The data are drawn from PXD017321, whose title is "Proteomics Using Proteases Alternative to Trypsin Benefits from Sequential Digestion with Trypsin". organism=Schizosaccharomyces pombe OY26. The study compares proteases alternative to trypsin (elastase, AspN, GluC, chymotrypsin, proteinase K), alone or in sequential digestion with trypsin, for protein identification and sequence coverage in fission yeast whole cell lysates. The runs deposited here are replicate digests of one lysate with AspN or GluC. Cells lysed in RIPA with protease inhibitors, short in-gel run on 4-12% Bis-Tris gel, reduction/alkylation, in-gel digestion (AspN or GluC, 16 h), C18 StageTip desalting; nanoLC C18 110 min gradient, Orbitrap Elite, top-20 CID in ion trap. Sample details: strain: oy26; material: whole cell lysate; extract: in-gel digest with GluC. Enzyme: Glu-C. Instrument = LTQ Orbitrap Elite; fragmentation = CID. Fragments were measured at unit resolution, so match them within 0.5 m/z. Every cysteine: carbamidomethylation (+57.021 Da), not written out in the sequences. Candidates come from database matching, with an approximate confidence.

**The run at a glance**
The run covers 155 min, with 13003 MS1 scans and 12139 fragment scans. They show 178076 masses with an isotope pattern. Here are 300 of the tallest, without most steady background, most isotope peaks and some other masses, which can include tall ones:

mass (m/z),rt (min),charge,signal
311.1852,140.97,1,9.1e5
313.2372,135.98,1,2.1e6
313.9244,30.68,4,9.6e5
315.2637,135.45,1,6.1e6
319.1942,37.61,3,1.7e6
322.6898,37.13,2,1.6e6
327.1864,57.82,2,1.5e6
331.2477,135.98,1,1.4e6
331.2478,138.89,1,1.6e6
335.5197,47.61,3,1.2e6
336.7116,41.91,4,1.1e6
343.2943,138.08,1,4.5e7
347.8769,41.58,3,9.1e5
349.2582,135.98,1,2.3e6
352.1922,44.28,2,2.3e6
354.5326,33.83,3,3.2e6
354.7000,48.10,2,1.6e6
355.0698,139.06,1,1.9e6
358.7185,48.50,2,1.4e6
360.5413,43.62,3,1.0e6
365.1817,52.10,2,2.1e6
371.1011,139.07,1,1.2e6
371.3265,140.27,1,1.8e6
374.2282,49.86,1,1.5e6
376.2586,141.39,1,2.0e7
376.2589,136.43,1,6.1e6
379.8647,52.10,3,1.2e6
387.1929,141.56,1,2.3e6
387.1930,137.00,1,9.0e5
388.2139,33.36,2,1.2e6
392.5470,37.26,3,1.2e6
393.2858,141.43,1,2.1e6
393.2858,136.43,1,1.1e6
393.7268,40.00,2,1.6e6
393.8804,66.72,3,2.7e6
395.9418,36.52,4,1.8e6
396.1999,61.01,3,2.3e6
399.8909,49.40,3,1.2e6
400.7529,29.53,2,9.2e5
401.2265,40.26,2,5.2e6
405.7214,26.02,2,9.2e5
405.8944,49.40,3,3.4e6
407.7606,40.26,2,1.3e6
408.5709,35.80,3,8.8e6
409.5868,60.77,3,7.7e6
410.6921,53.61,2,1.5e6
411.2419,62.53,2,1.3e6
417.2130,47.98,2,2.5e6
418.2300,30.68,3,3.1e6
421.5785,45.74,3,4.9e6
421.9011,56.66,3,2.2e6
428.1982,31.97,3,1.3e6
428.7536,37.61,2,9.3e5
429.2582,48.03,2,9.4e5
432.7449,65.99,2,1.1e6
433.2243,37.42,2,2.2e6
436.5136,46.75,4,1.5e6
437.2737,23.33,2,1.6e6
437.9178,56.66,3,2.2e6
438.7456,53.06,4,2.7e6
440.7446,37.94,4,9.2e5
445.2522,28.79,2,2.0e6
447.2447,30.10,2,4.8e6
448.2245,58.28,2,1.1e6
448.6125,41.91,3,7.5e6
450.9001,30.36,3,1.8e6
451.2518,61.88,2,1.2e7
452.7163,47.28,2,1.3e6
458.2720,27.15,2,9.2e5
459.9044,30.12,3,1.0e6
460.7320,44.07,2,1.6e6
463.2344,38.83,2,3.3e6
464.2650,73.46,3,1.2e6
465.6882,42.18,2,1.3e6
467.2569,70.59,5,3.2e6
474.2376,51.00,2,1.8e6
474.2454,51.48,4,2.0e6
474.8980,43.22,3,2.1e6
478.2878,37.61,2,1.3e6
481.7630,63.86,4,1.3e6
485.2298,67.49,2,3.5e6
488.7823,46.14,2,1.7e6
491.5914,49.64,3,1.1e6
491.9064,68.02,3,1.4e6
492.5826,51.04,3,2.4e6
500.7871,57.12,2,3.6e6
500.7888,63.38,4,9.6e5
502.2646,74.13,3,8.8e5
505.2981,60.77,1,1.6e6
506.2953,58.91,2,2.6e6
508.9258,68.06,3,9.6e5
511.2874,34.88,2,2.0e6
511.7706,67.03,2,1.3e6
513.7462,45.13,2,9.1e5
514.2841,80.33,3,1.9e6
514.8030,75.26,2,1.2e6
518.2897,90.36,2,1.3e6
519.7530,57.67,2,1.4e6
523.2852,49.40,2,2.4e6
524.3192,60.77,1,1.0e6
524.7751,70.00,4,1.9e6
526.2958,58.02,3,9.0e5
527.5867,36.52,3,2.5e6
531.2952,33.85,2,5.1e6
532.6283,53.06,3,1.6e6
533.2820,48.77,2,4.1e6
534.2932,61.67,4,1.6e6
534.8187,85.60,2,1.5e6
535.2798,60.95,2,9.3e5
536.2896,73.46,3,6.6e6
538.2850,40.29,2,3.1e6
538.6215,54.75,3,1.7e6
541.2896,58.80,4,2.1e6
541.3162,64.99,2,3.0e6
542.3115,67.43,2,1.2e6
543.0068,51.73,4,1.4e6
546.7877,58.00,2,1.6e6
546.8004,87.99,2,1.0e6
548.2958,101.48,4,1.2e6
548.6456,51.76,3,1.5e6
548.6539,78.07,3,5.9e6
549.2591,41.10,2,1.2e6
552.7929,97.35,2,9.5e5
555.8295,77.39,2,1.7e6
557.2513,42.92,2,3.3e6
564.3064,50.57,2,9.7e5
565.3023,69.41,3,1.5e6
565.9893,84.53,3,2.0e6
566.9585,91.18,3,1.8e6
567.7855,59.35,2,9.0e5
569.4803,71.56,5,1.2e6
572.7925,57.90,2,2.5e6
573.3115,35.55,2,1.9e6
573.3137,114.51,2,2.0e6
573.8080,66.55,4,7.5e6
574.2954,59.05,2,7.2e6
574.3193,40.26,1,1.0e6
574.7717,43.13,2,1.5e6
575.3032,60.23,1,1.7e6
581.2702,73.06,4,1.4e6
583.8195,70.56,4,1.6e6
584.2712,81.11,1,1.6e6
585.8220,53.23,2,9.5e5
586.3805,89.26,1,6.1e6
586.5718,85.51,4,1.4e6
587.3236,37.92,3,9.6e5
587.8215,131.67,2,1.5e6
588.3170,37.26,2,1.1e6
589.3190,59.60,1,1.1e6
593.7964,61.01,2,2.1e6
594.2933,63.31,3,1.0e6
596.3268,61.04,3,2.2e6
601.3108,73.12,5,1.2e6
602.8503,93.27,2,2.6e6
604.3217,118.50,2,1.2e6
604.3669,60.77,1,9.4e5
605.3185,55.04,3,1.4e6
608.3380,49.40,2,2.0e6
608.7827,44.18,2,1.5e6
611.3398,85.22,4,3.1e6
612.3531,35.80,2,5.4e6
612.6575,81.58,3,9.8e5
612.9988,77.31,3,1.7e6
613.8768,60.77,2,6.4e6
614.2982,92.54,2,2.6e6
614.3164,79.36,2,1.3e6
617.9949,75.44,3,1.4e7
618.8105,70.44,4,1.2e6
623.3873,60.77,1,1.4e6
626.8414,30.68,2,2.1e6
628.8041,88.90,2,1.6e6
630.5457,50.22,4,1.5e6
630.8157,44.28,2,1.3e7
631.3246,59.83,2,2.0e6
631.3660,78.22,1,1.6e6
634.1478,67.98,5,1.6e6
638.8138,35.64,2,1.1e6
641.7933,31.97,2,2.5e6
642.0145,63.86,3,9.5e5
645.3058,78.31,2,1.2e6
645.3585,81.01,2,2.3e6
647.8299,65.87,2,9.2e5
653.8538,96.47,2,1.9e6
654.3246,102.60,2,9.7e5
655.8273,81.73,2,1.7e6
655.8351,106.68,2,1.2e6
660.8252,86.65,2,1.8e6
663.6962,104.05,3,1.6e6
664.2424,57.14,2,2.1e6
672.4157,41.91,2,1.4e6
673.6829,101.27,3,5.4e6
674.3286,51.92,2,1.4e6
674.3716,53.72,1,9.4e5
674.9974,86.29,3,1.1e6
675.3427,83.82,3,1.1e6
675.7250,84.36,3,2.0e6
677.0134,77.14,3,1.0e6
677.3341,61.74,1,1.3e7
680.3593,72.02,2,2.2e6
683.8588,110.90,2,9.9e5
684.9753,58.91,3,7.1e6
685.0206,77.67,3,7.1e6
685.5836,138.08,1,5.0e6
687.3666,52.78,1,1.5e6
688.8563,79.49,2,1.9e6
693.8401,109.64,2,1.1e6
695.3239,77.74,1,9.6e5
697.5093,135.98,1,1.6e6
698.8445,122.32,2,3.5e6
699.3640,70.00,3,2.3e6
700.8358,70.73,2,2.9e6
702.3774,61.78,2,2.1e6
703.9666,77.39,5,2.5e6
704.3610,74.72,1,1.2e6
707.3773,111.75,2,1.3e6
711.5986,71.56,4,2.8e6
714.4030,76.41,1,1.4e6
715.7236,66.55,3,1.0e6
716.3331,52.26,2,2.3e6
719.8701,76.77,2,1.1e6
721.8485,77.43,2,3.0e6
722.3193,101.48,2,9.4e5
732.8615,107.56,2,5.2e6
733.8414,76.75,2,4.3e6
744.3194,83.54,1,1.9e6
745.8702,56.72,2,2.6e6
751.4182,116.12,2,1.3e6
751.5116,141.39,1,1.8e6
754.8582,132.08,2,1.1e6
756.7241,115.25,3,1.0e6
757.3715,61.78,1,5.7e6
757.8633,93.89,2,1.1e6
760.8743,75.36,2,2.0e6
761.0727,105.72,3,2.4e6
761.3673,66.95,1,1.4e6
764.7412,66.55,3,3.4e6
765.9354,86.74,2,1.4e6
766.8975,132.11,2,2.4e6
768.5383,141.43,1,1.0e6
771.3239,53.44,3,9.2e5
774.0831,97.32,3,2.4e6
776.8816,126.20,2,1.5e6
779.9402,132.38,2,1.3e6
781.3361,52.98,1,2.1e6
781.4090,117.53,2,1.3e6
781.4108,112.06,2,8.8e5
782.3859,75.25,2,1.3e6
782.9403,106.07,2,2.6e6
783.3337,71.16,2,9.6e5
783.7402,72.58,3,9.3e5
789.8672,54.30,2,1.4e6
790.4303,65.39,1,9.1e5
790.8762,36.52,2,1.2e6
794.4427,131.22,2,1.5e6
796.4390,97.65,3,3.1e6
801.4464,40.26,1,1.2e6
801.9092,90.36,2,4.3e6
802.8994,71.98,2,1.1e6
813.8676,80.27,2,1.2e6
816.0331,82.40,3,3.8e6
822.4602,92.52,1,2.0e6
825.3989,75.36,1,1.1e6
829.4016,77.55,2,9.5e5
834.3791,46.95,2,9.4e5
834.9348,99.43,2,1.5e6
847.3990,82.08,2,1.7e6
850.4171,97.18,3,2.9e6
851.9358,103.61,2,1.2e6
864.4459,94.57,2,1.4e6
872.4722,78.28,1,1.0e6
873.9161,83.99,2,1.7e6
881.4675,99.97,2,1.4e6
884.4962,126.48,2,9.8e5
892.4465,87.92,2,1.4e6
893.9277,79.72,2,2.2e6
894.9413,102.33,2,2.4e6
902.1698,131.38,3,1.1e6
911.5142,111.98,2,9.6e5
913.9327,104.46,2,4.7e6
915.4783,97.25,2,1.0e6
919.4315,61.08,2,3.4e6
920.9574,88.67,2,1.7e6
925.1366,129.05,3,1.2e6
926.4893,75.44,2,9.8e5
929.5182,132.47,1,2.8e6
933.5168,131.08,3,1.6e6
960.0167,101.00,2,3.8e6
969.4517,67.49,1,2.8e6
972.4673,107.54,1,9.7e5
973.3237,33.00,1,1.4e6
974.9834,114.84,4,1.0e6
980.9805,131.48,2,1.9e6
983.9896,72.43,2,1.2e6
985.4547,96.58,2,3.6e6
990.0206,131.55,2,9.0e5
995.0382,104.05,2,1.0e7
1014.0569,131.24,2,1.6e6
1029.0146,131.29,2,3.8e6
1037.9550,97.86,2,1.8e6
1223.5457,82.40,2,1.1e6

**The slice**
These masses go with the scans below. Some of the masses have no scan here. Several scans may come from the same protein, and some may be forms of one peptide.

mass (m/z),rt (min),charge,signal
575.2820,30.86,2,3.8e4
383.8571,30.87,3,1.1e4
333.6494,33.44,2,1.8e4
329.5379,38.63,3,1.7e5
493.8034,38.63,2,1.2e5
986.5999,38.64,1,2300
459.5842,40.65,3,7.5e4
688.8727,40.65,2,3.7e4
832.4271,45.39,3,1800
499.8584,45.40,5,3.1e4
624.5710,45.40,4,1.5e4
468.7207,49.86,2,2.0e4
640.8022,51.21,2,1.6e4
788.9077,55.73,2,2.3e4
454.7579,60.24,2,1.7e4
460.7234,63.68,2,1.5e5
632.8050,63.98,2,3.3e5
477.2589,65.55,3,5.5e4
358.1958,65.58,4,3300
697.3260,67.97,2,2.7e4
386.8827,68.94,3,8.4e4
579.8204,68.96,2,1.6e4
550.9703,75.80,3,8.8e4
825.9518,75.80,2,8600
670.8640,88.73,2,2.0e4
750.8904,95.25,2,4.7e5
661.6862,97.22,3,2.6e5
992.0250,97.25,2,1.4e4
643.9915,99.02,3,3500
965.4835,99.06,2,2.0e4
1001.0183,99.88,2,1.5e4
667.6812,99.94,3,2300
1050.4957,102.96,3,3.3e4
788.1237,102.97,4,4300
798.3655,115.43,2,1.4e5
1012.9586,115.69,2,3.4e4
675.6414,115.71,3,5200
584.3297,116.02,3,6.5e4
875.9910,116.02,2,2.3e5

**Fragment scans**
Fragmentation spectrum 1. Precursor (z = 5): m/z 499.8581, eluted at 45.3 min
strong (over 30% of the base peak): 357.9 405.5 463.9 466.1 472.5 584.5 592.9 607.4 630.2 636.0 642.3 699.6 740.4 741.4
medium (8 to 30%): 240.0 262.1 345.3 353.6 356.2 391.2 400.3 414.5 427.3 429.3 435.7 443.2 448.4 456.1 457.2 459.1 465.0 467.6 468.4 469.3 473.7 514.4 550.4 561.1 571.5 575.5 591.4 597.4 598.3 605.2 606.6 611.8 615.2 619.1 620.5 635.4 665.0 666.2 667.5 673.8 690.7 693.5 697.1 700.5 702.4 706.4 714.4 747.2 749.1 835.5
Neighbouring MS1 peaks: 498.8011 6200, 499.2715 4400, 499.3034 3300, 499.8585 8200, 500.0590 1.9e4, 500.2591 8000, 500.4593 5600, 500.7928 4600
Fragment annotation: 262.1 y2; 356.2 b4; 391.2 y3; 405.5 b13³⁺; 414.5 b9²⁺; 514.4 b6; 584.5 y10²⁺; 591.4 y5; 607.4 b13²⁺; 636.0 b19³⁺; 642.3 b7 or y11²⁺; 665.0 b14²⁺; 693.5 b15²⁺; 699.6 y12²⁺ or b8; 706.4 y6
Assignment: AGKVTGKGKTAVDDGKFEDLSEKD
Match confidence: almost certain
Lower-ranked matches: none
Protein: mRNA export factor elf1 (elf1, O14134)

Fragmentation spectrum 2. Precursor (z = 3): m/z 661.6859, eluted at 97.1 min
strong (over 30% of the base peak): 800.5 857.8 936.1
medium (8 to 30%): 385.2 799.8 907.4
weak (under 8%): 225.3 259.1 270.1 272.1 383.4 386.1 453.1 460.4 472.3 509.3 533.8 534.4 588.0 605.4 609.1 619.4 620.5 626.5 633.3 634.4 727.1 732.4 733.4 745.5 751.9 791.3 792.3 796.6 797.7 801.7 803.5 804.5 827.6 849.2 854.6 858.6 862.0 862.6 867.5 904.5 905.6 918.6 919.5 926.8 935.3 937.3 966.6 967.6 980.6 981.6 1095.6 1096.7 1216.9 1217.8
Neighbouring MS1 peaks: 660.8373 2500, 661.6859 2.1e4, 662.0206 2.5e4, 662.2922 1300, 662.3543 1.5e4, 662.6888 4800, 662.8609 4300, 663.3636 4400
Fragment annotation: 385.2 b4; 386.1 b4 M+1; 533.8 y14³⁺; 609.1 y10²⁺; 619.4 y5; 620.5 y5 M+1; 732.4 y6; 733.4 y6 M+1; 799.8 y14²⁺; 803.5 y7; 804.5 y7 M+1; 857.8 y15²⁺; 904.5 b9; 905.6 b9 M+1; 907.4 y16²⁺; 966.6 y8; 967.6 y8 M+1
Assignment: IGVDPGIDHLYAIKTIEE
Match confidence: almost certain
Lower-ranked matches: none
Protein: Saccharopine dehydrogenase [NADP(+), L-glutamate-forming] (lys9, O59711)

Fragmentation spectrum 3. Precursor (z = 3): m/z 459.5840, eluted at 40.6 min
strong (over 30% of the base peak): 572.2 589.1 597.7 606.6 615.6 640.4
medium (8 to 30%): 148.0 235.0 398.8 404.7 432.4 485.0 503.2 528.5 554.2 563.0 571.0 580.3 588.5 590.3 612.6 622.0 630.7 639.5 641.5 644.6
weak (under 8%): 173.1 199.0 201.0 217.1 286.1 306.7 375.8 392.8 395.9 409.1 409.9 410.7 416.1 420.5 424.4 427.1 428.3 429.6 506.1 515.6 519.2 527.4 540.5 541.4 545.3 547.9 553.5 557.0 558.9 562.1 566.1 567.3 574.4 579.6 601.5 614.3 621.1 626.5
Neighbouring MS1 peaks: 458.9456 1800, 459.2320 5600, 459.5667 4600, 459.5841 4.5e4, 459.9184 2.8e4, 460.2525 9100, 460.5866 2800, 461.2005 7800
Fragment annotation: 148.0 y1; 173.1 a2; 201.0 b2; 235.0 y2; 409.1 y4; 428.3 b4; 485.0 b9²⁺; 527.4 b5; 528.5 b10²⁺; 563.0 b11-H2O²⁺; 572.2 b11²⁺; 589.1 y11²⁺; 606.6 b12-H2O²⁺; 615.6 b12²⁺; 639.5 y12²⁺; 640.4 b6; 641.5 b6 M+1
Assignment: VTARVIKAESSSE
Match confidence: almost certain
Lower-ranked matches: none
Protein: Saccharopine dehydrogenase [NADP(+), L-glutamate-forming] (lys9, O59711)

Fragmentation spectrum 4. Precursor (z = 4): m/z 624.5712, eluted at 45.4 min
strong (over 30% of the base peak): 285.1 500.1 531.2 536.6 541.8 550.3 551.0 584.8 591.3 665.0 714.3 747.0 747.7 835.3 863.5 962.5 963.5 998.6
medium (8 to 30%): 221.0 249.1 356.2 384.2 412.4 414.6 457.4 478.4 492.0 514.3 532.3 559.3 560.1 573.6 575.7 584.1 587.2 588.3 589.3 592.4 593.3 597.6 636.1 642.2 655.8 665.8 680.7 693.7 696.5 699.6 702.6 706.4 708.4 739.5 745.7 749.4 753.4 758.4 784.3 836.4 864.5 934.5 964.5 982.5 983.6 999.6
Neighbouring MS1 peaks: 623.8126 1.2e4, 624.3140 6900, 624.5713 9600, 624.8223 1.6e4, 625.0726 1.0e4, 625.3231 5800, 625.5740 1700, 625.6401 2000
The same neutral mass as scan 1, in a different charge state and at about the same time. Shared peaks include that scan's b4, b6, b14²⁺, y5 and y6.
Fragment annotation: 356.2 b4; 457.4 b5; 514.3 b6; 550.3 b12²⁺; 591.3 y5; 665.0 b14²⁺; 706.4 y6; 714.3 y20³⁺; 747.0 y21³⁺; 784.3 y14²⁺; 835.3 y7; 836.4 y7 M+1
Assignment: AGKVTGKGKTAVDDGKFEDLSEKD
Match confidence: almost certain
Lower-ranked matches: none
Protein: mRNA export factor elf1 (elf1, O14134)

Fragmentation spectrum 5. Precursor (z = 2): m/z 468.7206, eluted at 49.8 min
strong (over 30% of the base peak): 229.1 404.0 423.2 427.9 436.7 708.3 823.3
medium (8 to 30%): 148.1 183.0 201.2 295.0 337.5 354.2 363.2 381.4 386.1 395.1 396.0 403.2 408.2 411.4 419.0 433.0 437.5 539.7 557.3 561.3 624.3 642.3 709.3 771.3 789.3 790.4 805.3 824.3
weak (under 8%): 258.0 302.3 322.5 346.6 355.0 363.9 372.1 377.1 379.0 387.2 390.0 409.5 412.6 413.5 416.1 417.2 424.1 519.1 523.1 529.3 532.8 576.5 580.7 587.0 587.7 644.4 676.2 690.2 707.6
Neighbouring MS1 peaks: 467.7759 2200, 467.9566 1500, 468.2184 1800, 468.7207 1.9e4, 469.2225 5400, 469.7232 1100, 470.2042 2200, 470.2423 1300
Fragment annotation: 148.1 y1; 201.2 a2; 229.1 b2; 258.0 a3; 295.0 y2; 390.0 y3-H2O; 408.2 y3; 523.1 y4; 529.3 b5; 624.3 b6-H2O; 642.3 b6; 690.2 y6-H2O; 708.3 y6; 709.3 y6 M+1; 771.3 b7-H2O; 789.3 b7; 790.4 b7 M+1; 805.3 y7-H2O; 823.3 y7; 824.3 y7 M+1
Assignment: IDGKDLM(ox)E
Match confidence: almost certain
Lower-ranked matches: none
Protein: Saccharopine dehydrogenase [NADP(+), L-glutamate-forming] (lys9, O59711)

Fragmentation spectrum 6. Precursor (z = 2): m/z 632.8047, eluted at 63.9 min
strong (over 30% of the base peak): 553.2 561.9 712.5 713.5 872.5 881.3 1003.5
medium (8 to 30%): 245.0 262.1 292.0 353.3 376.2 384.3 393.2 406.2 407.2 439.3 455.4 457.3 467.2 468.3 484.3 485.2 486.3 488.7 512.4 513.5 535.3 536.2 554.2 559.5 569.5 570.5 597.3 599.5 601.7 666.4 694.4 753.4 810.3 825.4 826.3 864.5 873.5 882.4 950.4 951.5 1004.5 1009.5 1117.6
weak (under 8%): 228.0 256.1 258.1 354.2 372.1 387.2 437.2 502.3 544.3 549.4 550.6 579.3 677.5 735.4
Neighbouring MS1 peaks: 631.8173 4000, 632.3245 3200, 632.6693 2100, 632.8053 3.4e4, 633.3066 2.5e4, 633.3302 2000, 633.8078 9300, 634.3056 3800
Fragment annotation: 256.1 b3; 262.1 y2; 376.2 y3-NH3; 384.3 b4; 393.2 y3; 455.4 b5; 502.3 b10²⁺; 512.4 b6; 513.5 b6 M+1; 536.2 y4-NH3; 553.2 y4; 554.2 y4 M+1; 559.5 b11²⁺; 561.9 y10²⁺; 597.3 y11²⁺; 599.5 b7; 666.4 y5; 694.4 b8-H2O; 712.5 b8; 713.5 b8 M+1; 735.4 y6-H2O; 753.4 y6; 810.3 y7; 872.5 b9; 873.5 b9 M+1; 881.3 y8; 882.4 y8 M+1; 1003.5 b10; 1004.5 b10 M+1; 1009.5 y9; 1117.6 b11
Assignment: AAIKAGSICMNE
Match confidence: almost certain
Lower-ranked matches: none
Protein: Saccharopine dehydrogenase [NADP(+), L-glutamate-forming] (lys9, O59711)

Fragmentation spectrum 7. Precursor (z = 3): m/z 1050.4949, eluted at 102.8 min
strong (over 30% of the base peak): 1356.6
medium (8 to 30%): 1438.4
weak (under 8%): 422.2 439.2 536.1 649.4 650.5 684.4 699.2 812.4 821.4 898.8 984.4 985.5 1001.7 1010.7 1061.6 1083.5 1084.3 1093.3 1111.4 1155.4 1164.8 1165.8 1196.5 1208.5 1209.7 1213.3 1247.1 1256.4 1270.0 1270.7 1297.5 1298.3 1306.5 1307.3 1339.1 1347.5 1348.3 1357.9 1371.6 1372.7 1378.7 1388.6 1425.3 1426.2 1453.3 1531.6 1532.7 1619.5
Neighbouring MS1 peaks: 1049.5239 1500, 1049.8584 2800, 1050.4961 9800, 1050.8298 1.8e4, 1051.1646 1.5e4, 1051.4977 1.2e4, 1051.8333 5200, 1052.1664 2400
Fragment annotation: 439.2 y3; 821.4 b7; 984.4 b8; 985.5 b8 M+1; 1083.5 y18²⁺; 1208.5 y10; 1306.5 b22²⁺; 1356.6 b23²⁺; 1531.6 y12; 1532.7 y12 M+1
Assignment: TAKPYFIYPGYAFVCYPNRDSTVYQE
Match confidence: highly likely
Lower-ranked matches: none
Protein: Saccharopine dehydrogenase [NADP(+), L-glutamate-forming] (lys9, O59711)

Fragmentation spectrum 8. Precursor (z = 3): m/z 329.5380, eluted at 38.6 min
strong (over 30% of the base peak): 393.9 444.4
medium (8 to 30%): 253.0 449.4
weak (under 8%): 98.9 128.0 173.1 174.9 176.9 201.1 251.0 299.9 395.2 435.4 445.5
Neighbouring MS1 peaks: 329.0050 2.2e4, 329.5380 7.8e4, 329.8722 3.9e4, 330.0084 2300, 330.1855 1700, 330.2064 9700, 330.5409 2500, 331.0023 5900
Fragment annotation: 173.1 a2; 393.9 y7²⁺; 435.4 y8-H2O²⁺; 444.4 y8²⁺
Assignment: VTARVIKAE
Match confidence: highly likely
Lower-ranked matches: none
Protein: Saccharopine dehydrogenase [NADP(+), L-glutamate-forming] (lys9, O59711)

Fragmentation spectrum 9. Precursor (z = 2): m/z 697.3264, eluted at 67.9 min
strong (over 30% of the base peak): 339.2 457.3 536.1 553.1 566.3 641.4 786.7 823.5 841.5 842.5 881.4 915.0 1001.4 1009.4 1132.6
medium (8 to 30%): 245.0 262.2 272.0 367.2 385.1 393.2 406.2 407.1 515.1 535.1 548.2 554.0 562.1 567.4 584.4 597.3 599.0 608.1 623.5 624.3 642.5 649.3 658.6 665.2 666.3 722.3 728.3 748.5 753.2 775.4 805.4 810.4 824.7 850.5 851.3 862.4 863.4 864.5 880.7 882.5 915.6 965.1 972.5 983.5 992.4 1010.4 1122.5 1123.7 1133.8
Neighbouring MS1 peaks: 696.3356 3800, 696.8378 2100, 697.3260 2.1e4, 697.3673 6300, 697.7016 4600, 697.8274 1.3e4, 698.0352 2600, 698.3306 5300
Against scan 6, this peptide measures about 129.04 Da heavier. The peaks in common include scan 6's y3, y4, y5, y6, y7, y8, y9 and y11²⁺. Shifted by that mass: that scan's b3 to 385.1 (b4 here), b5 to 584.4 (b6 here), b6 to 641.4 (b7 here), b7 to 728.3 (b8 here), b8 to 841.5 (b9 here).
Fragment annotation: 262.2 y2; 272.0 b3; 367.2 b4-H2O; 385.1 b4; 393.2 y3; 553.1 y4; 554.0 y4 M+1; 566.3 b6-H2O; 584.4 b6; 597.3 y11²⁺; 641.4 b7; 642.5 b7 M+1; 666.3 y5; 728.3 b8; 753.2 y6; 810.4 y7; 823.5 b9-H2O; 841.5 b9; 842.5 b9 M+1; 881.4 y8; 882.5 y8 M+1; 983.5 b10-H2O; 992.4 y9-NH3; 1001.4 b10; 1009.4 y9; 1010.4 y9 M+1; 1122.5 y10; 1123.7 y10 M+1; 1132.6 b11
Assignment: EAAIKAGSICMNE
Match confidence: almost certain
Lower-ranked matches: none
Protein: Saccharopine dehydrogenase [NADP(+), L-glutamate-forming] (lys9, O59711)

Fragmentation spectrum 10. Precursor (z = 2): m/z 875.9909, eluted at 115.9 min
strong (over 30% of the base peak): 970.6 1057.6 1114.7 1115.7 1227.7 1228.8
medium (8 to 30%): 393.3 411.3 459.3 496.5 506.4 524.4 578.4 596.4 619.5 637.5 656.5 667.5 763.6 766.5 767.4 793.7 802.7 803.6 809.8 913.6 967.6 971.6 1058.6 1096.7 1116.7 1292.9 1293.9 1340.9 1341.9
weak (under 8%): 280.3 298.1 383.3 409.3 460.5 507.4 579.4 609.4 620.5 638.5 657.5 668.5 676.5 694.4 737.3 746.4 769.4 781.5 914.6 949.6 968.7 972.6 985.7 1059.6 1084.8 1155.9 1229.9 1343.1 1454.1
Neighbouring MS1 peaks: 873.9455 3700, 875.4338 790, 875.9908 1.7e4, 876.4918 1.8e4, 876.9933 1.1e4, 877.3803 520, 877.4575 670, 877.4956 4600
Fragment annotation: 280.3 b3-H2O; 298.1 b3; 383.3 a4; 393.3 b4-H2O; 411.3 b4; 459.3 y4; 460.5 y4 M+1; 496.5 a5; 506.4 b5-H2O; 524.4 b5; 578.4 y5-H2O; 596.4 y5; 609.4 a6; 619.5 b6-H2O; 637.5 b6; 638.5 b6 M+1; 667.5 y6; 668.5 y6 M+1; 676.5 b7-H2O; 694.4 b7; 763.6 b8-H2O; 766.5 y7; 767.4 y7 M+1; 781.5 b8; 802.7 b16²⁺; 913.6 y8; 914.6 y8 M+1; 967.6 b10-H2O; 970.6 y9; 971.6 y9 M+1; 985.7 b10; 1057.6 y10; 1058.6 y10 M+1; 1084.8 b11; 1096.7 y11-H2O; 1114.7 y11; 1115.7 y11 M+1; 1155.9 b12; 1227.7 y12; 1228.8 y12 M+1; 1292.9 b13; 1340.9 y13; 1341.9 y13 M+1
Assignment: PSILLLGSGFVAHPTLE
Match confidence: almost certain
Lower-ranked matches: none
Protein: Saccharopine dehydrogenase [NADP(+), L-glutamate-forming] (lys9, O59711)

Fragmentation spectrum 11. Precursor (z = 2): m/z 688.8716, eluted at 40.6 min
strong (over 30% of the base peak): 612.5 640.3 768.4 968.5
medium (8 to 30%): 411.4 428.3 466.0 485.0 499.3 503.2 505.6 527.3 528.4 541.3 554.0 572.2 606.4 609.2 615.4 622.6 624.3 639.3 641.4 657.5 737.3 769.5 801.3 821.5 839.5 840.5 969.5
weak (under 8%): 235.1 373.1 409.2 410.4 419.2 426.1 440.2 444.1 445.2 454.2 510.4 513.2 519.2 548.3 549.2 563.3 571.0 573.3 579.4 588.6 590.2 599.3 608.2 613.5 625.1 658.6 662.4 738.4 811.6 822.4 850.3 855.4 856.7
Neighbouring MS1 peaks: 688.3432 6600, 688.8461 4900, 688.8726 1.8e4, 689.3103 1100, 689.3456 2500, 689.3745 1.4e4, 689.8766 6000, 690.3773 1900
The same neutral mass as scan 3, at another charge and at about the same time. Shared peaks include that scan's b4, b5, b6, b12²⁺, y2, y4 and y12²⁺.
Fragment annotation: 235.1 y2; 409.2 y4; 428.3 b4; 499.3 a5; 527.3 b5; 609.2 y6; 615.4 b12²⁺; 639.3 y12²⁺; 640.3 b6; 641.4 b6 M+1; 737.3 y7; 738.4 y7 M+1; 768.4 b7; 769.5 b7 M+1; 821.5 b8-H2O; 839.5 b8; 840.5 b8 M+1; 850.3 y8; 968.5 b9; 969.5 b9 M+1
Assignment: VTARVIKAESSSE
Match confidence: almost certain
Lower-ranked matches: none
Protein: Saccharopine dehydrogenase [NADP(+), L-glutamate-forming] (lys9, O59711)

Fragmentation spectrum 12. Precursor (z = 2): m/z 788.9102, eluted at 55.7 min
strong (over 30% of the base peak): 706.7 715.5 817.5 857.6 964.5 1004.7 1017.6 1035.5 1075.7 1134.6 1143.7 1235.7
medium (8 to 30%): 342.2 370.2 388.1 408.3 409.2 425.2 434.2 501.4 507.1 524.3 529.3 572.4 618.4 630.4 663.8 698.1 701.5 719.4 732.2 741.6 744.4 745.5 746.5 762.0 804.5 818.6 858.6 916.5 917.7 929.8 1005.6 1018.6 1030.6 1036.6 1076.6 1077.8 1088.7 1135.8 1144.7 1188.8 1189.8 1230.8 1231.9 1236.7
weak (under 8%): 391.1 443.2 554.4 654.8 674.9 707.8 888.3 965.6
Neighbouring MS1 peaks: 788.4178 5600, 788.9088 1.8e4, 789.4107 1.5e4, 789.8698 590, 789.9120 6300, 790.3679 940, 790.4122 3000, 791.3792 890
Fragment annotation: 342.2 b3; 425.2 b4-H2O; 434.2 y4; 443.2 b4; 524.3 b5-H2O; 529.3 y5-H2O; 618.4 y11²⁺; 630.4 y6-H2O; 674.9 y12²⁺; 715.5 b13²⁺; 804.5 y7; 964.5 y8; 965.6 y8 M+1; 1030.6 b9; 1035.5 y9; 1036.6 y9 M+1; 1134.6 y10; 1135.8 y10 M+1; 1143.7 b10; 1144.7 b10 M+1; 1230.8 b11; 1231.9 b11 M+1; 1235.7 y11; 1236.7 y11 M+1
Assignment: NNITVACRTLSKAE
Match confidence: almost certain
Lower-ranked matches: none
Protein: Saccharopine dehydrogenase [NADP(+), L-glutamate-forming] (lys9, O59711)

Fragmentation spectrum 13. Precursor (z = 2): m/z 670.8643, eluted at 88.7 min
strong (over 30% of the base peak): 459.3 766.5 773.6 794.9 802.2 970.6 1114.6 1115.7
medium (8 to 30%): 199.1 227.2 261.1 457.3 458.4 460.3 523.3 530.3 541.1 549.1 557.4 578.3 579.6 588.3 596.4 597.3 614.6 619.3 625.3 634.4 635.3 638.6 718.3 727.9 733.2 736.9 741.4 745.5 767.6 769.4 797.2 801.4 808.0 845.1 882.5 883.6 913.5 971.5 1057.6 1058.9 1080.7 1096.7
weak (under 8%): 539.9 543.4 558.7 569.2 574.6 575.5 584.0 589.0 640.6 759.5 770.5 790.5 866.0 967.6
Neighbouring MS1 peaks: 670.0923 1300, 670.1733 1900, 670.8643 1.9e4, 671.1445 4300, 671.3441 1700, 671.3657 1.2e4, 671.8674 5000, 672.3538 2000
Relative to scan 10, the neutral mass is about 410.25 Da lighter. The peaks in common include that scan's y4, y5, y7, y8, y9, y10 and y11. Moved by the same mass: scan 10's b6 to 227.2 (b2 here), b10 to 575.5 (b6 here), b12 to 745.5 (b8 here), b13 to 882.5 (b9 here).
Fragment annotation: 227.2 b2; 261.1 y2; 457.3 y8²⁺; 459.3 y4; 460.3 y4 M+1; 557.4 b6-H2O; 575.5 b6; 578.3 y5-H2O; 596.4 y5; 614.6 y12²⁺; 745.5 b8; 766.5 y7; 767.6 y7 M+1; 882.5 b9; 883.6 b9 M+1; 913.5 y8; 970.6 y9; 971.5 y9 M+1; 1057.6 y10; 1080.7 b11; 1114.6 y11; 1115.7 y11 M+1
Assignment: LLGSGFVAHPTLE
Match confidence: almost certain
Lower-ranked matches: none
Protein: Saccharopine dehydrogenase [NADP(+), L-glutamate-forming] (lys9, O59711)

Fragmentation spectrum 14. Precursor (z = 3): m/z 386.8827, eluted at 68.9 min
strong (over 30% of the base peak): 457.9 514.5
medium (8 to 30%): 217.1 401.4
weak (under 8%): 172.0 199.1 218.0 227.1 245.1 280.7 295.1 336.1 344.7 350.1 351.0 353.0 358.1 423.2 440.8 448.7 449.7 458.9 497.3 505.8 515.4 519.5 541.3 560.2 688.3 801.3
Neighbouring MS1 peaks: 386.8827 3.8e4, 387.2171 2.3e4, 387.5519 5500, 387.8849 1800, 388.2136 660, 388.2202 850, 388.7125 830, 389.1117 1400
Fragment annotation: 217.1 a2; 245.1 b2; 401.4 y6²⁺; 423.2 y3; 457.9 y7²⁺; 514.5 y8²⁺; 560.2 y4; 688.3 y5
Assignment: MLILQHKFE
Match confidence: almost certain
Lower-ranked matches: none
Protein: Saccharopine dehydrogenase [NADP(+), L-glutamate-forming] (lys9, O59711)

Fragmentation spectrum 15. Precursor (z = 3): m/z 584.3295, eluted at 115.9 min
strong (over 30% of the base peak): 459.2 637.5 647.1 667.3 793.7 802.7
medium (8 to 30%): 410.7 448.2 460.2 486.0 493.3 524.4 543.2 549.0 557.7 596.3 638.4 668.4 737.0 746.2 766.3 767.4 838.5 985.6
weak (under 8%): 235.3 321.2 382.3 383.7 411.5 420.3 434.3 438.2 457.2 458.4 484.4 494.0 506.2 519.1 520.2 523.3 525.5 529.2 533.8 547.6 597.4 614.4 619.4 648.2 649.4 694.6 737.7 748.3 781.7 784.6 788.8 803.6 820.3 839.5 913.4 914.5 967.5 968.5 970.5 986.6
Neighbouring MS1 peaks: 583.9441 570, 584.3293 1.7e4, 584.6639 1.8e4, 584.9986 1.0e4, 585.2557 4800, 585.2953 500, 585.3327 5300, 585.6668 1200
The same neutral mass as scan 10, at another charge and at about the same time. The peaks in common include scan 10's b10, b16²⁺, y4, y5, y6, y7, y8 and y9.
Fragment annotation: 383.7 y7²⁺; 410.7 b9-H2O²⁺; 448.2 y8-H2O²⁺; 457.2 y8²⁺; 459.2 y4; 460.2 y4 M+1; 486.0 y9²⁺; 493.3 b10²⁺; 524.4 b5; 525.5 b5 M+1; 529.2 y10²⁺; 543.2 b11²⁺; 549.0 y11-H2O²⁺; 557.7 y11²⁺; 596.3 y5; 597.4 y5 M+1; 614.4 y12²⁺; 619.4 b6-H2O; 637.5 b6; 638.4 b6 M+1; 647.1 b13²⁺; 667.3 y6; 668.4 y6 M+1; 737.0 b15-H2O²⁺; 746.2 b15²⁺; 766.3 y7; 767.4 y7 M+1; 793.7 b16-H2O²⁺; 802.7 b16²⁺; 838.5 b9; 839.5 b9 M+1; 913.4 y8; 914.5 y8 M+1; 970.5 y9; 985.6 b10; 986.6 b10 M+1
Assignment: PSILLLGSGFVAHPTLE
Match confidence: almost certain
Lower-ranked matches: none
Protein: Saccharopine dehydrogenase [NADP(+), L-glutamate-forming] (lys9, O59711)

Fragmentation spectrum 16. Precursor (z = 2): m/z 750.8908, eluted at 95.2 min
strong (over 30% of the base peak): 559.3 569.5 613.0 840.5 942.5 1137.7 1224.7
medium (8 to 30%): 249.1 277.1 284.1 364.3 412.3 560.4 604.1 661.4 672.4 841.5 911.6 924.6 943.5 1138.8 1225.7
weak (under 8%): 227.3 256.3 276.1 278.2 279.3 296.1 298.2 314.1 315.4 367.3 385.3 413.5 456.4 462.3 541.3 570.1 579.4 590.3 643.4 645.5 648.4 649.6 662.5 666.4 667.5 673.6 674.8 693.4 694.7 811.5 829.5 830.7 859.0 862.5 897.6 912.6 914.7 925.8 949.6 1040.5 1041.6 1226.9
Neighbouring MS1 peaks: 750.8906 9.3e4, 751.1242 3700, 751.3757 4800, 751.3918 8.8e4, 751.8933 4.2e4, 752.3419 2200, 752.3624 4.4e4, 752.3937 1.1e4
Fragment annotation: 249.1 a2; 276.1 y2; 277.1 b2; 364.3 b3; 462.3 y3; 541.3 y4-H2O; 559.3 y4; 560.4 y4 M+1; 569.5 y10²⁺; 590.3 b5; 604.1 y11-H2O²⁺; 613.0 y11²⁺; 643.4 b6-H2O; 661.4 b6; 662.5 b6 M+1; 672.4 y5; 673.6 y5 M+1; 811.5 b8-H2O; 829.5 b8; 840.5 y7; 841.5 y7 M+1; 911.6 y8; 912.6 y8 M+1; 924.6 b9-H2O; 942.5 b9; 943.5 b9 M+1; 1040.5 y9; 1041.6 y9 M+1; 1137.7 y10; 1138.8 y10 M+1; 1224.7 y11; 1225.7 b11; 1226.9 b11 M+1
Assignment: YLSPEAPALPWKE
Match confidence: almost certain
Lower-ranked matches: none
Protein: Saccharopine dehydrogenase [NADP(+), L-glutamate-forming] (lys9, O59711)

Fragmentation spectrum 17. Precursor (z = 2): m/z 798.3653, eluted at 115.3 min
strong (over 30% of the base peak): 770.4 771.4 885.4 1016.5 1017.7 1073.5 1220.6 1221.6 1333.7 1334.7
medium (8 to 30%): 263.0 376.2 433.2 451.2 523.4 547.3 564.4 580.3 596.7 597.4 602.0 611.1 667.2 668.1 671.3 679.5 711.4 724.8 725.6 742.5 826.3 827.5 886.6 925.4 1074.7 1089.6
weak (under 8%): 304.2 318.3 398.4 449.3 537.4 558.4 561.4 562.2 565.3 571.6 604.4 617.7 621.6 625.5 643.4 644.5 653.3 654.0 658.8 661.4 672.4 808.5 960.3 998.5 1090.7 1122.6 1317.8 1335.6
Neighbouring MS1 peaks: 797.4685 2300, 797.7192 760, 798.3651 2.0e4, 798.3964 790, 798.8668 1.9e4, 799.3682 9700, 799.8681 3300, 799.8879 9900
Fragment annotation: 263.0 y2; 376.2 y3; 398.4 b3; 523.4 y4; 558.4 b4; 580.3 y5; 611.1 b10²⁺; 643.4 a5; 653.3 b5-H2O; 671.3 b5; 672.4 b5 M+1; 711.4 y6; 724.8 y12²⁺ or b12²⁺; 770.4 b6; 771.4 b6 M+1; 808.5 y7-H2O; 826.3 y7; 885.4 b7; 886.6 b7 M+1; 925.4 y8; 998.5 b8-H2O; 1016.5 b8; 1073.5 b9; 1074.7 b9 M+1; 1220.6 b10; 1221.6 b10 M+1; 1333.7 b11; 1334.7 b11 M+1
Assignment: FIHCLVDMGFLDE
Match confidence: almost certain
Lower-ranked matches: none
Protein: Saccharopine dehydrogenase [NADP(+), L-glutamate-forming] (lys9, O59711)

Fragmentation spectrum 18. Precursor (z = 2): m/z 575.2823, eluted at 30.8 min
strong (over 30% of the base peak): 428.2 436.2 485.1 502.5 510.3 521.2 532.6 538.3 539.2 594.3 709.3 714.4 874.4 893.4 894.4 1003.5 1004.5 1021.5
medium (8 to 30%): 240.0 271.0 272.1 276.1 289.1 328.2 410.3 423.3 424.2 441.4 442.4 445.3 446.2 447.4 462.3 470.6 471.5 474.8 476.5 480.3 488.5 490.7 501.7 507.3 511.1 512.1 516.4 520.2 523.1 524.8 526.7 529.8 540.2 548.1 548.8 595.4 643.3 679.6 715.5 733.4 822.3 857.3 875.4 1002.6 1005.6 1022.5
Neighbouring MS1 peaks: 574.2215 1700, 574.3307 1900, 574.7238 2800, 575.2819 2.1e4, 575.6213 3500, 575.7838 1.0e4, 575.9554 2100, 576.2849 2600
Fragment annotation: 276.1 y2; 328.2 b3; 423.3 b4-H2O; 424.2 b4-NH3; 436.2 y3; 441.4 b4; 507.3 y4; 538.3 b5-H2O; 594.3 y5; 595.4 y5 M+1; 643.3 b6; 709.3 y6; 714.4 b7; 715.5 b7 M+1; 822.3 y7; 874.4 b8; 893.4 y8; 894.4 y8 M+1; 1002.6 b9; 1021.5 y9; 1022.5 y9 M+1
Assignment: KQALDSACKE
Match confidence: almost certain
Lower-ranked matches: none
Protein: mRNA export factor elf1 (elf1, O14134)

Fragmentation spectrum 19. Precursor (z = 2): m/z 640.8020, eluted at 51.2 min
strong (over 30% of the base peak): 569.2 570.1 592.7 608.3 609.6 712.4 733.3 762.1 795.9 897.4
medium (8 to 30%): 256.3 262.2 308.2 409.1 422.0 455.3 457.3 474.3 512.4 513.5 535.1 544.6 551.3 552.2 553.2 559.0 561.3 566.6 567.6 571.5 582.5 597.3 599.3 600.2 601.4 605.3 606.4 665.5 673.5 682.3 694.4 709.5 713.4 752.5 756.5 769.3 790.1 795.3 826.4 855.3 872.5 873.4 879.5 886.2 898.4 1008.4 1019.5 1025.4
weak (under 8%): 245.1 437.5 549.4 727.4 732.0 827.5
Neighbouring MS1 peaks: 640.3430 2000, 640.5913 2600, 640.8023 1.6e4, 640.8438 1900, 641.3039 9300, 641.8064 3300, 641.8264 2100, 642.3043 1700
Against scan 6, this peptide measures about 15.99 Da heavier. Recurring here: scan 6's b3, b5, b6, b7, b8, b9 and y2. Moved by the same mass: that scan's b10 to 1019.5, y3 to 409.1, y4 to 569.2, y5 to 682.3, y6 to 769.3.
Fragment annotation: 245.1 y2-NH3; 256.3 b3; 262.2 y2; 409.1 y3; 455.3 b5; 512.4 b6; 513.5 b6 M+1; 552.2 y4-NH3; 553.2 y4-NH3 M+1; 569.2 y4; 599.3 b7; 605.3 y11²⁺; 682.3 y5; 694.4 b8-H2O; 712.4 b8; 713.4 b8 M+1; 769.3 y6; 826.4 y7; 827.5 y7 M+1; 872.5 b9; 873.4 b9 M+1; 897.4 y8; 898.4 y8 M+1; 1019.5 b10; 1025.4 y9
Assignment: AAIKAGSICM(ox)NE
Match confidence: almost certain
Lower-ranked matches: none
Protein: Saccharopine dehydrogenase [NADP(+), L-glutamate-forming] (lys9, O59711)

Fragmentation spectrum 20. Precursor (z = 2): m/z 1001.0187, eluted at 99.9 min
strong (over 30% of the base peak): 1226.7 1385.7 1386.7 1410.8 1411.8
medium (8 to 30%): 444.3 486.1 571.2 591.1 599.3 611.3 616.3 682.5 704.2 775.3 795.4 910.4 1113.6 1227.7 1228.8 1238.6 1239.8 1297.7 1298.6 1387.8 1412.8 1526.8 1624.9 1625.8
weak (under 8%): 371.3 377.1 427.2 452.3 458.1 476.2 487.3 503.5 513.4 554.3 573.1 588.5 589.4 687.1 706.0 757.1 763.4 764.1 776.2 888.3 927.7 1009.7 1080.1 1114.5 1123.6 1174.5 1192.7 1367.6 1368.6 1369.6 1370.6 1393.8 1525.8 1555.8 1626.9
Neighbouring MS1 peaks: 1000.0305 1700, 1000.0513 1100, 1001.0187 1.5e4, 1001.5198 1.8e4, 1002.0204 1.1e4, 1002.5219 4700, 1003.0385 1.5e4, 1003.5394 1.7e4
Fragment annotation: 377.1 y3; 458.1 y4-H2O; 476.2 y4; 486.1 b5-NH3; 573.1 y5-H2O; 591.1 y5; 599.3 b6-NH3; 616.3 b6; 704.2 y6; 763.4 b15²⁺; 775.3 y7; 776.2 y7 M+1; 888.3 y8; 1113.6 b11; 1114.5 b11 M+1; 1174.5 y11; 1226.7 b12; 1227.7 b12 M+1; 1297.7 b13; 1298.6 b13 M+1; 1367.6 y13-H2O; 1368.6 y13-NH3; 1369.6 y13-NH3 M+1; 1385.7 y13; 1386.7 y13 M+1; 1393.8 b14-NH3; 1410.8 b14; 1411.8 b14 M+1; 1525.8 b15; 1555.8 y15; 1624.9 b16; 1625.8 b16 M+1
Assignment: AFINGIPNSKAIALDVNDE
Match confidence: almost certain
Lower-ranked matches: none
Protein: Saccharopine dehydrogenase [NADP(+), L-glutamate-forming] (lys9, O59711)

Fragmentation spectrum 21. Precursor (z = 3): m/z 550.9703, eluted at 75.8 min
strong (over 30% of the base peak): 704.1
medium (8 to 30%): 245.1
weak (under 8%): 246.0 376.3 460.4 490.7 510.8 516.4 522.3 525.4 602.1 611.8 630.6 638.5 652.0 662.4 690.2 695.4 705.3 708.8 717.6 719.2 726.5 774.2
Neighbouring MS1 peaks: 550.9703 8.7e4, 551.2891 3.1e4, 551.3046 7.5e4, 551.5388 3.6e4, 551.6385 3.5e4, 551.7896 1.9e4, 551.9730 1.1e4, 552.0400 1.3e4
Fragment annotation: 245.1 y2; 602.1 b10²⁺; 630.6 b11²⁺; 662.4 y11²⁺; 704.1 b12²⁺
Assignment: TIIRGTLRYQGFPE
Match confidence: highly likely
Lower-ranked matches: none
Protein: Saccharopine dehydrogenase [NADP(+), L-glutamate-forming] (lys9, O59711)

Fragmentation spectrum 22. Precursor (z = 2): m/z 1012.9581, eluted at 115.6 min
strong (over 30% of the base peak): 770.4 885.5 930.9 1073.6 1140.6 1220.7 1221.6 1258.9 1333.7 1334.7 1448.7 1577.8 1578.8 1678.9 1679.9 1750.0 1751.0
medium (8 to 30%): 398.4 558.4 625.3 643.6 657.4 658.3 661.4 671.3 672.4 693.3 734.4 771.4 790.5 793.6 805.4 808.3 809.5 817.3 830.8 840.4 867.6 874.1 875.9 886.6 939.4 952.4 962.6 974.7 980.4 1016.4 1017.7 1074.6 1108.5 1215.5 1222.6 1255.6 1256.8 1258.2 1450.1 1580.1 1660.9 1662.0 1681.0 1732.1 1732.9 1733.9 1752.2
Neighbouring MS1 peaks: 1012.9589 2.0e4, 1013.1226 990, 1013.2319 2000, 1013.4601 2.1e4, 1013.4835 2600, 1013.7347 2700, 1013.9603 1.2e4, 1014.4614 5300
Relative to scan 17, this peptide measures about 429.19 Da heavier. Shared peaks include scan 17's b4, b5, b6, b7, b8, b9, b10 and b11. Moved by the same mass: scan 17's y3 to 805.4 (y7 here), y4 to 952.4 (y8 here), y6 to 1140.6 (y10 here), y7 to 1255.6 (y11 here).
Fragment annotation: 398.4 b3; 558.4 b4; 671.3 b5; 672.4 b5 M+1; 770.4 b6; 771.4 b6 M+1; 805.4 y7; 867.6 b7-H2O; 874.1 y15-H2O²⁺; 885.5 b7; 886.6 b7 M+1; 952.4 y8; 1016.4 b8; 1073.6 b9; 1074.6 b9 M+1; 1140.6 y10; 1220.7 b10; 1221.6 b10 M+1; 1255.6 y11; 1256.8 y11 M+1; 1333.7 b11; 1334.7 b11 M+1; 1448.7 b12; 1577.8 b13; 1578.8 b13 M+1; 1660.9 b14-H2O; 1662.0 b14-H2O M+1; 1678.9 b14; 1679.9 b14 M+1; 1750.0 b15; 1751.0 b15 M+1
Assignment: FIHCLVDMGFLDETAQE
Match confidence: almost certain
Lower-ranked matches: none
Protein: Saccharopine dehydrogenase [NADP(+), L-glutamate-forming] (lys9, O59711)

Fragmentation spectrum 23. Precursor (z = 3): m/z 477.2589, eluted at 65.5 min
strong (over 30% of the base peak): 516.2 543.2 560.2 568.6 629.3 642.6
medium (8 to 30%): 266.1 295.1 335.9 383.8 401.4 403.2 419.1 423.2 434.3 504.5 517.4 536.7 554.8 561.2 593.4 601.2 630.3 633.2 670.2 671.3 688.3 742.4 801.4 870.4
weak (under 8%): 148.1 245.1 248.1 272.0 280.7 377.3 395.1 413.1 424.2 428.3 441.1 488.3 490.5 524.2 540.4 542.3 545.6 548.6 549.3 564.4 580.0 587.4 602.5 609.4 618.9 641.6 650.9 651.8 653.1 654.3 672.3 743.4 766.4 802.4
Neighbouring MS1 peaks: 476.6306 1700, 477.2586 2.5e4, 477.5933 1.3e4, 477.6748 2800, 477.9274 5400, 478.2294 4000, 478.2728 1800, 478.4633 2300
Against scan 14, the neutral mass is about 271.13 Da heavier. The peaks in common include that scan's y3, y4, y5 and y6²⁺. Moved by the same mass: scan 14's b2 to 516.2 (b4 here).
Fragment annotation: 148.1 y1; 272.0 b2; 280.7 y4²⁺; 295.1 y2; 401.4 y6²⁺; 403.2 b3; 423.2 y3; 424.2 y3 M+1; 504.5 b8²⁺; 516.2 b4; 542.3 y4-H2O; 543.2 y4-NH3; 560.2 y4; 561.2 y4 M+1; 568.6 b9²⁺; 629.3 b5; 630.3 b5 M+1; 671.3 y5-NH3; 672.3 y5-NH3 M+1; 688.3 y5; 742.4 b6; 743.4 b6 M+1; 801.4 y6; 802.4 y6 M+1; 870.4 b7
Assignment: RDMLILQHKFE
Match confidence: almost certain
Lower-ranked matches: none
Protein: Saccharopine dehydrogenase [NADP(+), L-glutamate-forming] (lys9, O59711)

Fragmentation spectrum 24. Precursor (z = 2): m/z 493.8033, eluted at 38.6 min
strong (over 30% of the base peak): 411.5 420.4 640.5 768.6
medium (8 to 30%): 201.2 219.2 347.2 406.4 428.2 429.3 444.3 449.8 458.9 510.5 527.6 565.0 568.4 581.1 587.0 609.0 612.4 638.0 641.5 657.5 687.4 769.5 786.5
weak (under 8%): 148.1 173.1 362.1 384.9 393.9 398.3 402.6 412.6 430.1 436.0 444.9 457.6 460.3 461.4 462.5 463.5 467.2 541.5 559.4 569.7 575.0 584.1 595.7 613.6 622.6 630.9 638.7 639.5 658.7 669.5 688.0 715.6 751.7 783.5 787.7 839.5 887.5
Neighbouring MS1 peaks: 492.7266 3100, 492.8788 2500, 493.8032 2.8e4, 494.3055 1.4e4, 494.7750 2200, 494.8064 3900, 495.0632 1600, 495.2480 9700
Relative to scan 11, this peptide measures about 390.14 Da lighter. The peaks in common include that scan's b4, b6, b7 and b8. Shifted by that mass, divided by the ion's charge: that scan's b12²⁺ to 420.4 (b8²⁺ here), y6 to 219.2 (y2 here), y7 to 347.2 (y3 here), y8 to 460.3 (y4 here), y12²⁺ to 444.3 (y8²⁺ here).
Fragment annotation: 148.1 y1; 201.2 b2; 219.2 y2; 347.2 y3; 393.9 y7²⁺; 420.4 b8²⁺; 428.2 b4; 444.3 y8²⁺; 460.3 y4; 510.5 b5-NH3; 541.5 y5-H2O; 559.4 y5; 612.4 a6; 640.5 b6; 641.5 b6 M+1; 715.6 y6; 768.6 b7; 786.5 y7; 787.7 y7 M+1; 839.5 b8; 887.5 y8
Assignment: VTARVIKAE
Match confidence: almost certain
Lower-ranked matches: none
Protein: Saccharopine dehydrogenase [NADP(+), L-glutamate-forming] (lys9, O59711)

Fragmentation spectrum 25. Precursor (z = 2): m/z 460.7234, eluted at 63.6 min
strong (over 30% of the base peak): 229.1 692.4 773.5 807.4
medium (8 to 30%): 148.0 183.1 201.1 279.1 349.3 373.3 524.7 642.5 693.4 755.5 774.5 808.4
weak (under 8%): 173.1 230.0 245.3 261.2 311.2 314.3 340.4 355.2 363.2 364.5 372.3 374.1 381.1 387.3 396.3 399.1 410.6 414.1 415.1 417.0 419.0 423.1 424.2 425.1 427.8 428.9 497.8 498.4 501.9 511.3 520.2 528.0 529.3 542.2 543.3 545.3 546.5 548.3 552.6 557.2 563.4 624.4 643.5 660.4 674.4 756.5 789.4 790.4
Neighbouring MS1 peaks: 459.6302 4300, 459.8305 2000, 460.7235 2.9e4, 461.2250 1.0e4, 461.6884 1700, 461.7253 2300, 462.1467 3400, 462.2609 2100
Relative to scan 5, the neutral mass is about 15.99 Da lighter. Recurring here: scan 5's b2, b5, b6 and y1. Shifted by that mass: scan 5's b7 to 773.5, y2 to 279.1, y6 to 692.4, y7 to 807.4.
Fragment annotation: 148.0 y1; 201.1 a2; 229.1 b2; 261.2 y2-H2O; 279.1 y2; 396.3 b4-H2O; 511.3 b5-H2O; 529.3 b5; 624.4 b6-H2O; 642.5 b6; 643.5 b6 M+1; 674.4 y6-H2O; 692.4 y6; 693.4 y6 M+1; 755.5 b7-H2O; 773.5 b7; 774.5 b7 M+1; 789.4 y7-H2O; 807.4 y7; 808.4 y7 M+1
Assignment: IDGKDLME
Match confidence: almost certain
Lower-ranked matches: none
Protein: Saccharopine dehydrogenase [NADP(+), L-glutamate-forming] (lys9, O59711)

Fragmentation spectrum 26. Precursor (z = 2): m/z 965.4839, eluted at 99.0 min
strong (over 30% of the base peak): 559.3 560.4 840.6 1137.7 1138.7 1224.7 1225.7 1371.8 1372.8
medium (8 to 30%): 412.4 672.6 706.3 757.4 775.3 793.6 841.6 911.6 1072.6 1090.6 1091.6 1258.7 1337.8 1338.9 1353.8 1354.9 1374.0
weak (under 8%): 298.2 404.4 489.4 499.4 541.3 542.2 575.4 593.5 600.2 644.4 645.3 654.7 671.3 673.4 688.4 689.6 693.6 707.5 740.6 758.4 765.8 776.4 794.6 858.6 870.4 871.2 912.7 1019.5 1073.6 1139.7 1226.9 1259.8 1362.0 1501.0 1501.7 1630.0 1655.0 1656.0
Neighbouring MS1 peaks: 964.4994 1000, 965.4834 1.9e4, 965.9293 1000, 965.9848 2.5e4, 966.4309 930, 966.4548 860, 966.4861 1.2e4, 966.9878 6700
Relative to scan 16, the neutral mass is about 429.19 Da heavier. Recurring here: that scan's y4, y5, y7, y8, y10 and y11. Moved by the same mass: scan 16's b2 to 706.3 (b6 here), b3 to 793.6 (b7 here), b5 to 1019.5 (b9 here), b6 to 1090.6 (b10 here), b8 to 1258.7 (b12 here).
Fragment annotation: 412.4 b4-H2O; 541.3 y4-H2O; 542.2 y4-H2O M+1; 559.3 y4; 560.4 y4 M+1; 575.4 b5-H2O; 593.5 b5; 672.6 y5; 673.4 y5 M+1; 688.4 b6-H2O; 706.3 b6; 707.5 b6 M+1; 775.3 b7-H2O; 793.6 b7; 794.6 b7 M+1; 840.6 y7; 841.6 y7 M+1; 911.6 y8; 912.7 y8 M+1; 1019.5 b9; 1072.6 b10-H2O; 1090.6 b10; 1091.6 b10 M+1; 1137.7 y10; 1138.7 y10 M+1; 1224.7 y11; 1225.7 y11 M+1; 1258.7 b12; 1259.8 b12 M+1; 1337.8 y12; 1338.9 y12 M+1; 1353.8 b13-H2O; 1354.9 b13-H2O M+1; 1371.8 b13; 1372.8 b13 M+1; 1501.0 y13; 1630.0 y14; 1655.0 b15; 1656.0 b15 M+1
Assignment: TAQEYLSPEAPALPWKE
Match confidence: almost certain
Lower-ranked matches: none
Protein: Saccharopine dehydrogenase [NADP(+), L-glutamate-forming] (lys9, O59711)

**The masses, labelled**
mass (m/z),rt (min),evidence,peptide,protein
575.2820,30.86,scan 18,KQALDSACKE,elf1
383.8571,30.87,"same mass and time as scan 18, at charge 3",KQALDSACKE,elf1
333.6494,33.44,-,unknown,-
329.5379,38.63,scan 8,VTARVIKAE,lys9
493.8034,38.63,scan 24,VTARVIKAE,lys9
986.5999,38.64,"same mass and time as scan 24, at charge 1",VTARVIKAE,lys9
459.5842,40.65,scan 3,VTARVIKAESSSE,lys9
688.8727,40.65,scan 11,VTARVIKAESSSE,lys9
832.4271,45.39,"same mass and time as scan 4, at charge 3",AGKVTGKGKTAVDDGKFEDLSEKD,elf1
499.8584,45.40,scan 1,AGKVTGKGKTAVDDGKFEDLSEKD,elf1
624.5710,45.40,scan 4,AGKVTGKGKTAVDDGKFEDLSEKD,elf1
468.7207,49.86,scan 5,IDGKDLM(ox)E,lys9
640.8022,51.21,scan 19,AAIKAGSICM(ox)NE,lys9
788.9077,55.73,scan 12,NNITVACRTLSKAE,lys9
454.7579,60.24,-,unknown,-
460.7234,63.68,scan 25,IDGKDLME,lys9
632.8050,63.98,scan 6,AAIKAGSICMNE,lys9
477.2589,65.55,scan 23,RDMLILQHKFE,lys9
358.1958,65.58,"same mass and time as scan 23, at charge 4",RDMLILQHKFE,lys9
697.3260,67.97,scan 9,EAAIKAGSICMNE,lys9
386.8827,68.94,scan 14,MLILQHKFE,lys9
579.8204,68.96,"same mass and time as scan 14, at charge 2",MLILQHKFE,lys9
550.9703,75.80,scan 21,TIIRGTLRYQGFPE,lys9
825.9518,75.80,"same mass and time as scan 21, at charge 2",TIIRGTLRYQGFPE,lys9
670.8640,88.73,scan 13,LLGSGFVAHPTLE,lys9
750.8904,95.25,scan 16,YLSPEAPALPWKE,lys9
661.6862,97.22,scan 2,IGVDPGIDHLYAIKTIEE,lys9
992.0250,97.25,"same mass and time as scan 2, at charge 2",IGVDPGIDHLYAIKTIEE,lys9
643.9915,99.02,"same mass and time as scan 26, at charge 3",TAQEYLSPEAPALPWKE,lys9
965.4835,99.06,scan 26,TAQEYLSPEAPALPWKE,lys9
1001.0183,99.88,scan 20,AFINGIPNSKAIALDVNDE,lys9
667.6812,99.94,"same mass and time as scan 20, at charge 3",AFINGIPNSKAIALDVNDE,lys9
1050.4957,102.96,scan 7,TAKPYFIYPGYAFVCYPNRDSTVYQE,lys9
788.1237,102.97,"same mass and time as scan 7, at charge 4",TAKPYFIYPGYAFVCYPNRDSTVYQE,lys9
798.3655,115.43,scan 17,FIHCLVDMGFLDE,lys9
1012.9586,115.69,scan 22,FIHCLVDMGFLDETAQE,lys9
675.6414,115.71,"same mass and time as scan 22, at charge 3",FIHCLVDMGFLDETAQE,lys9
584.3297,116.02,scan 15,PSILLLGSGFVAHPTLE,lys9
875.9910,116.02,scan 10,PSILLLGSGFVAHPTLE,lys9

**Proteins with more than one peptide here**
- Scans 1, 4 and 18: 2 peptides of mRNA export factor elf1 (elf1, O14134). These scans cover residues 343-352 and 982-1005 of its 1057 residues.
- Scans 2, 3, 5, 6, 7, 8, 9, 10, 11, 12, 13, 14, 15, 16, 17, 19, 20, 21, 22, 23, 24, 25 and 26: 18 peptides of Saccharopine dehydrogenase [NADP(+), L-glutamate-forming] (lys9, O59711). These scans cover residues 2-18, 26-58, 109-139, 197-230, 239-295 and 357-367 of its 450 residues.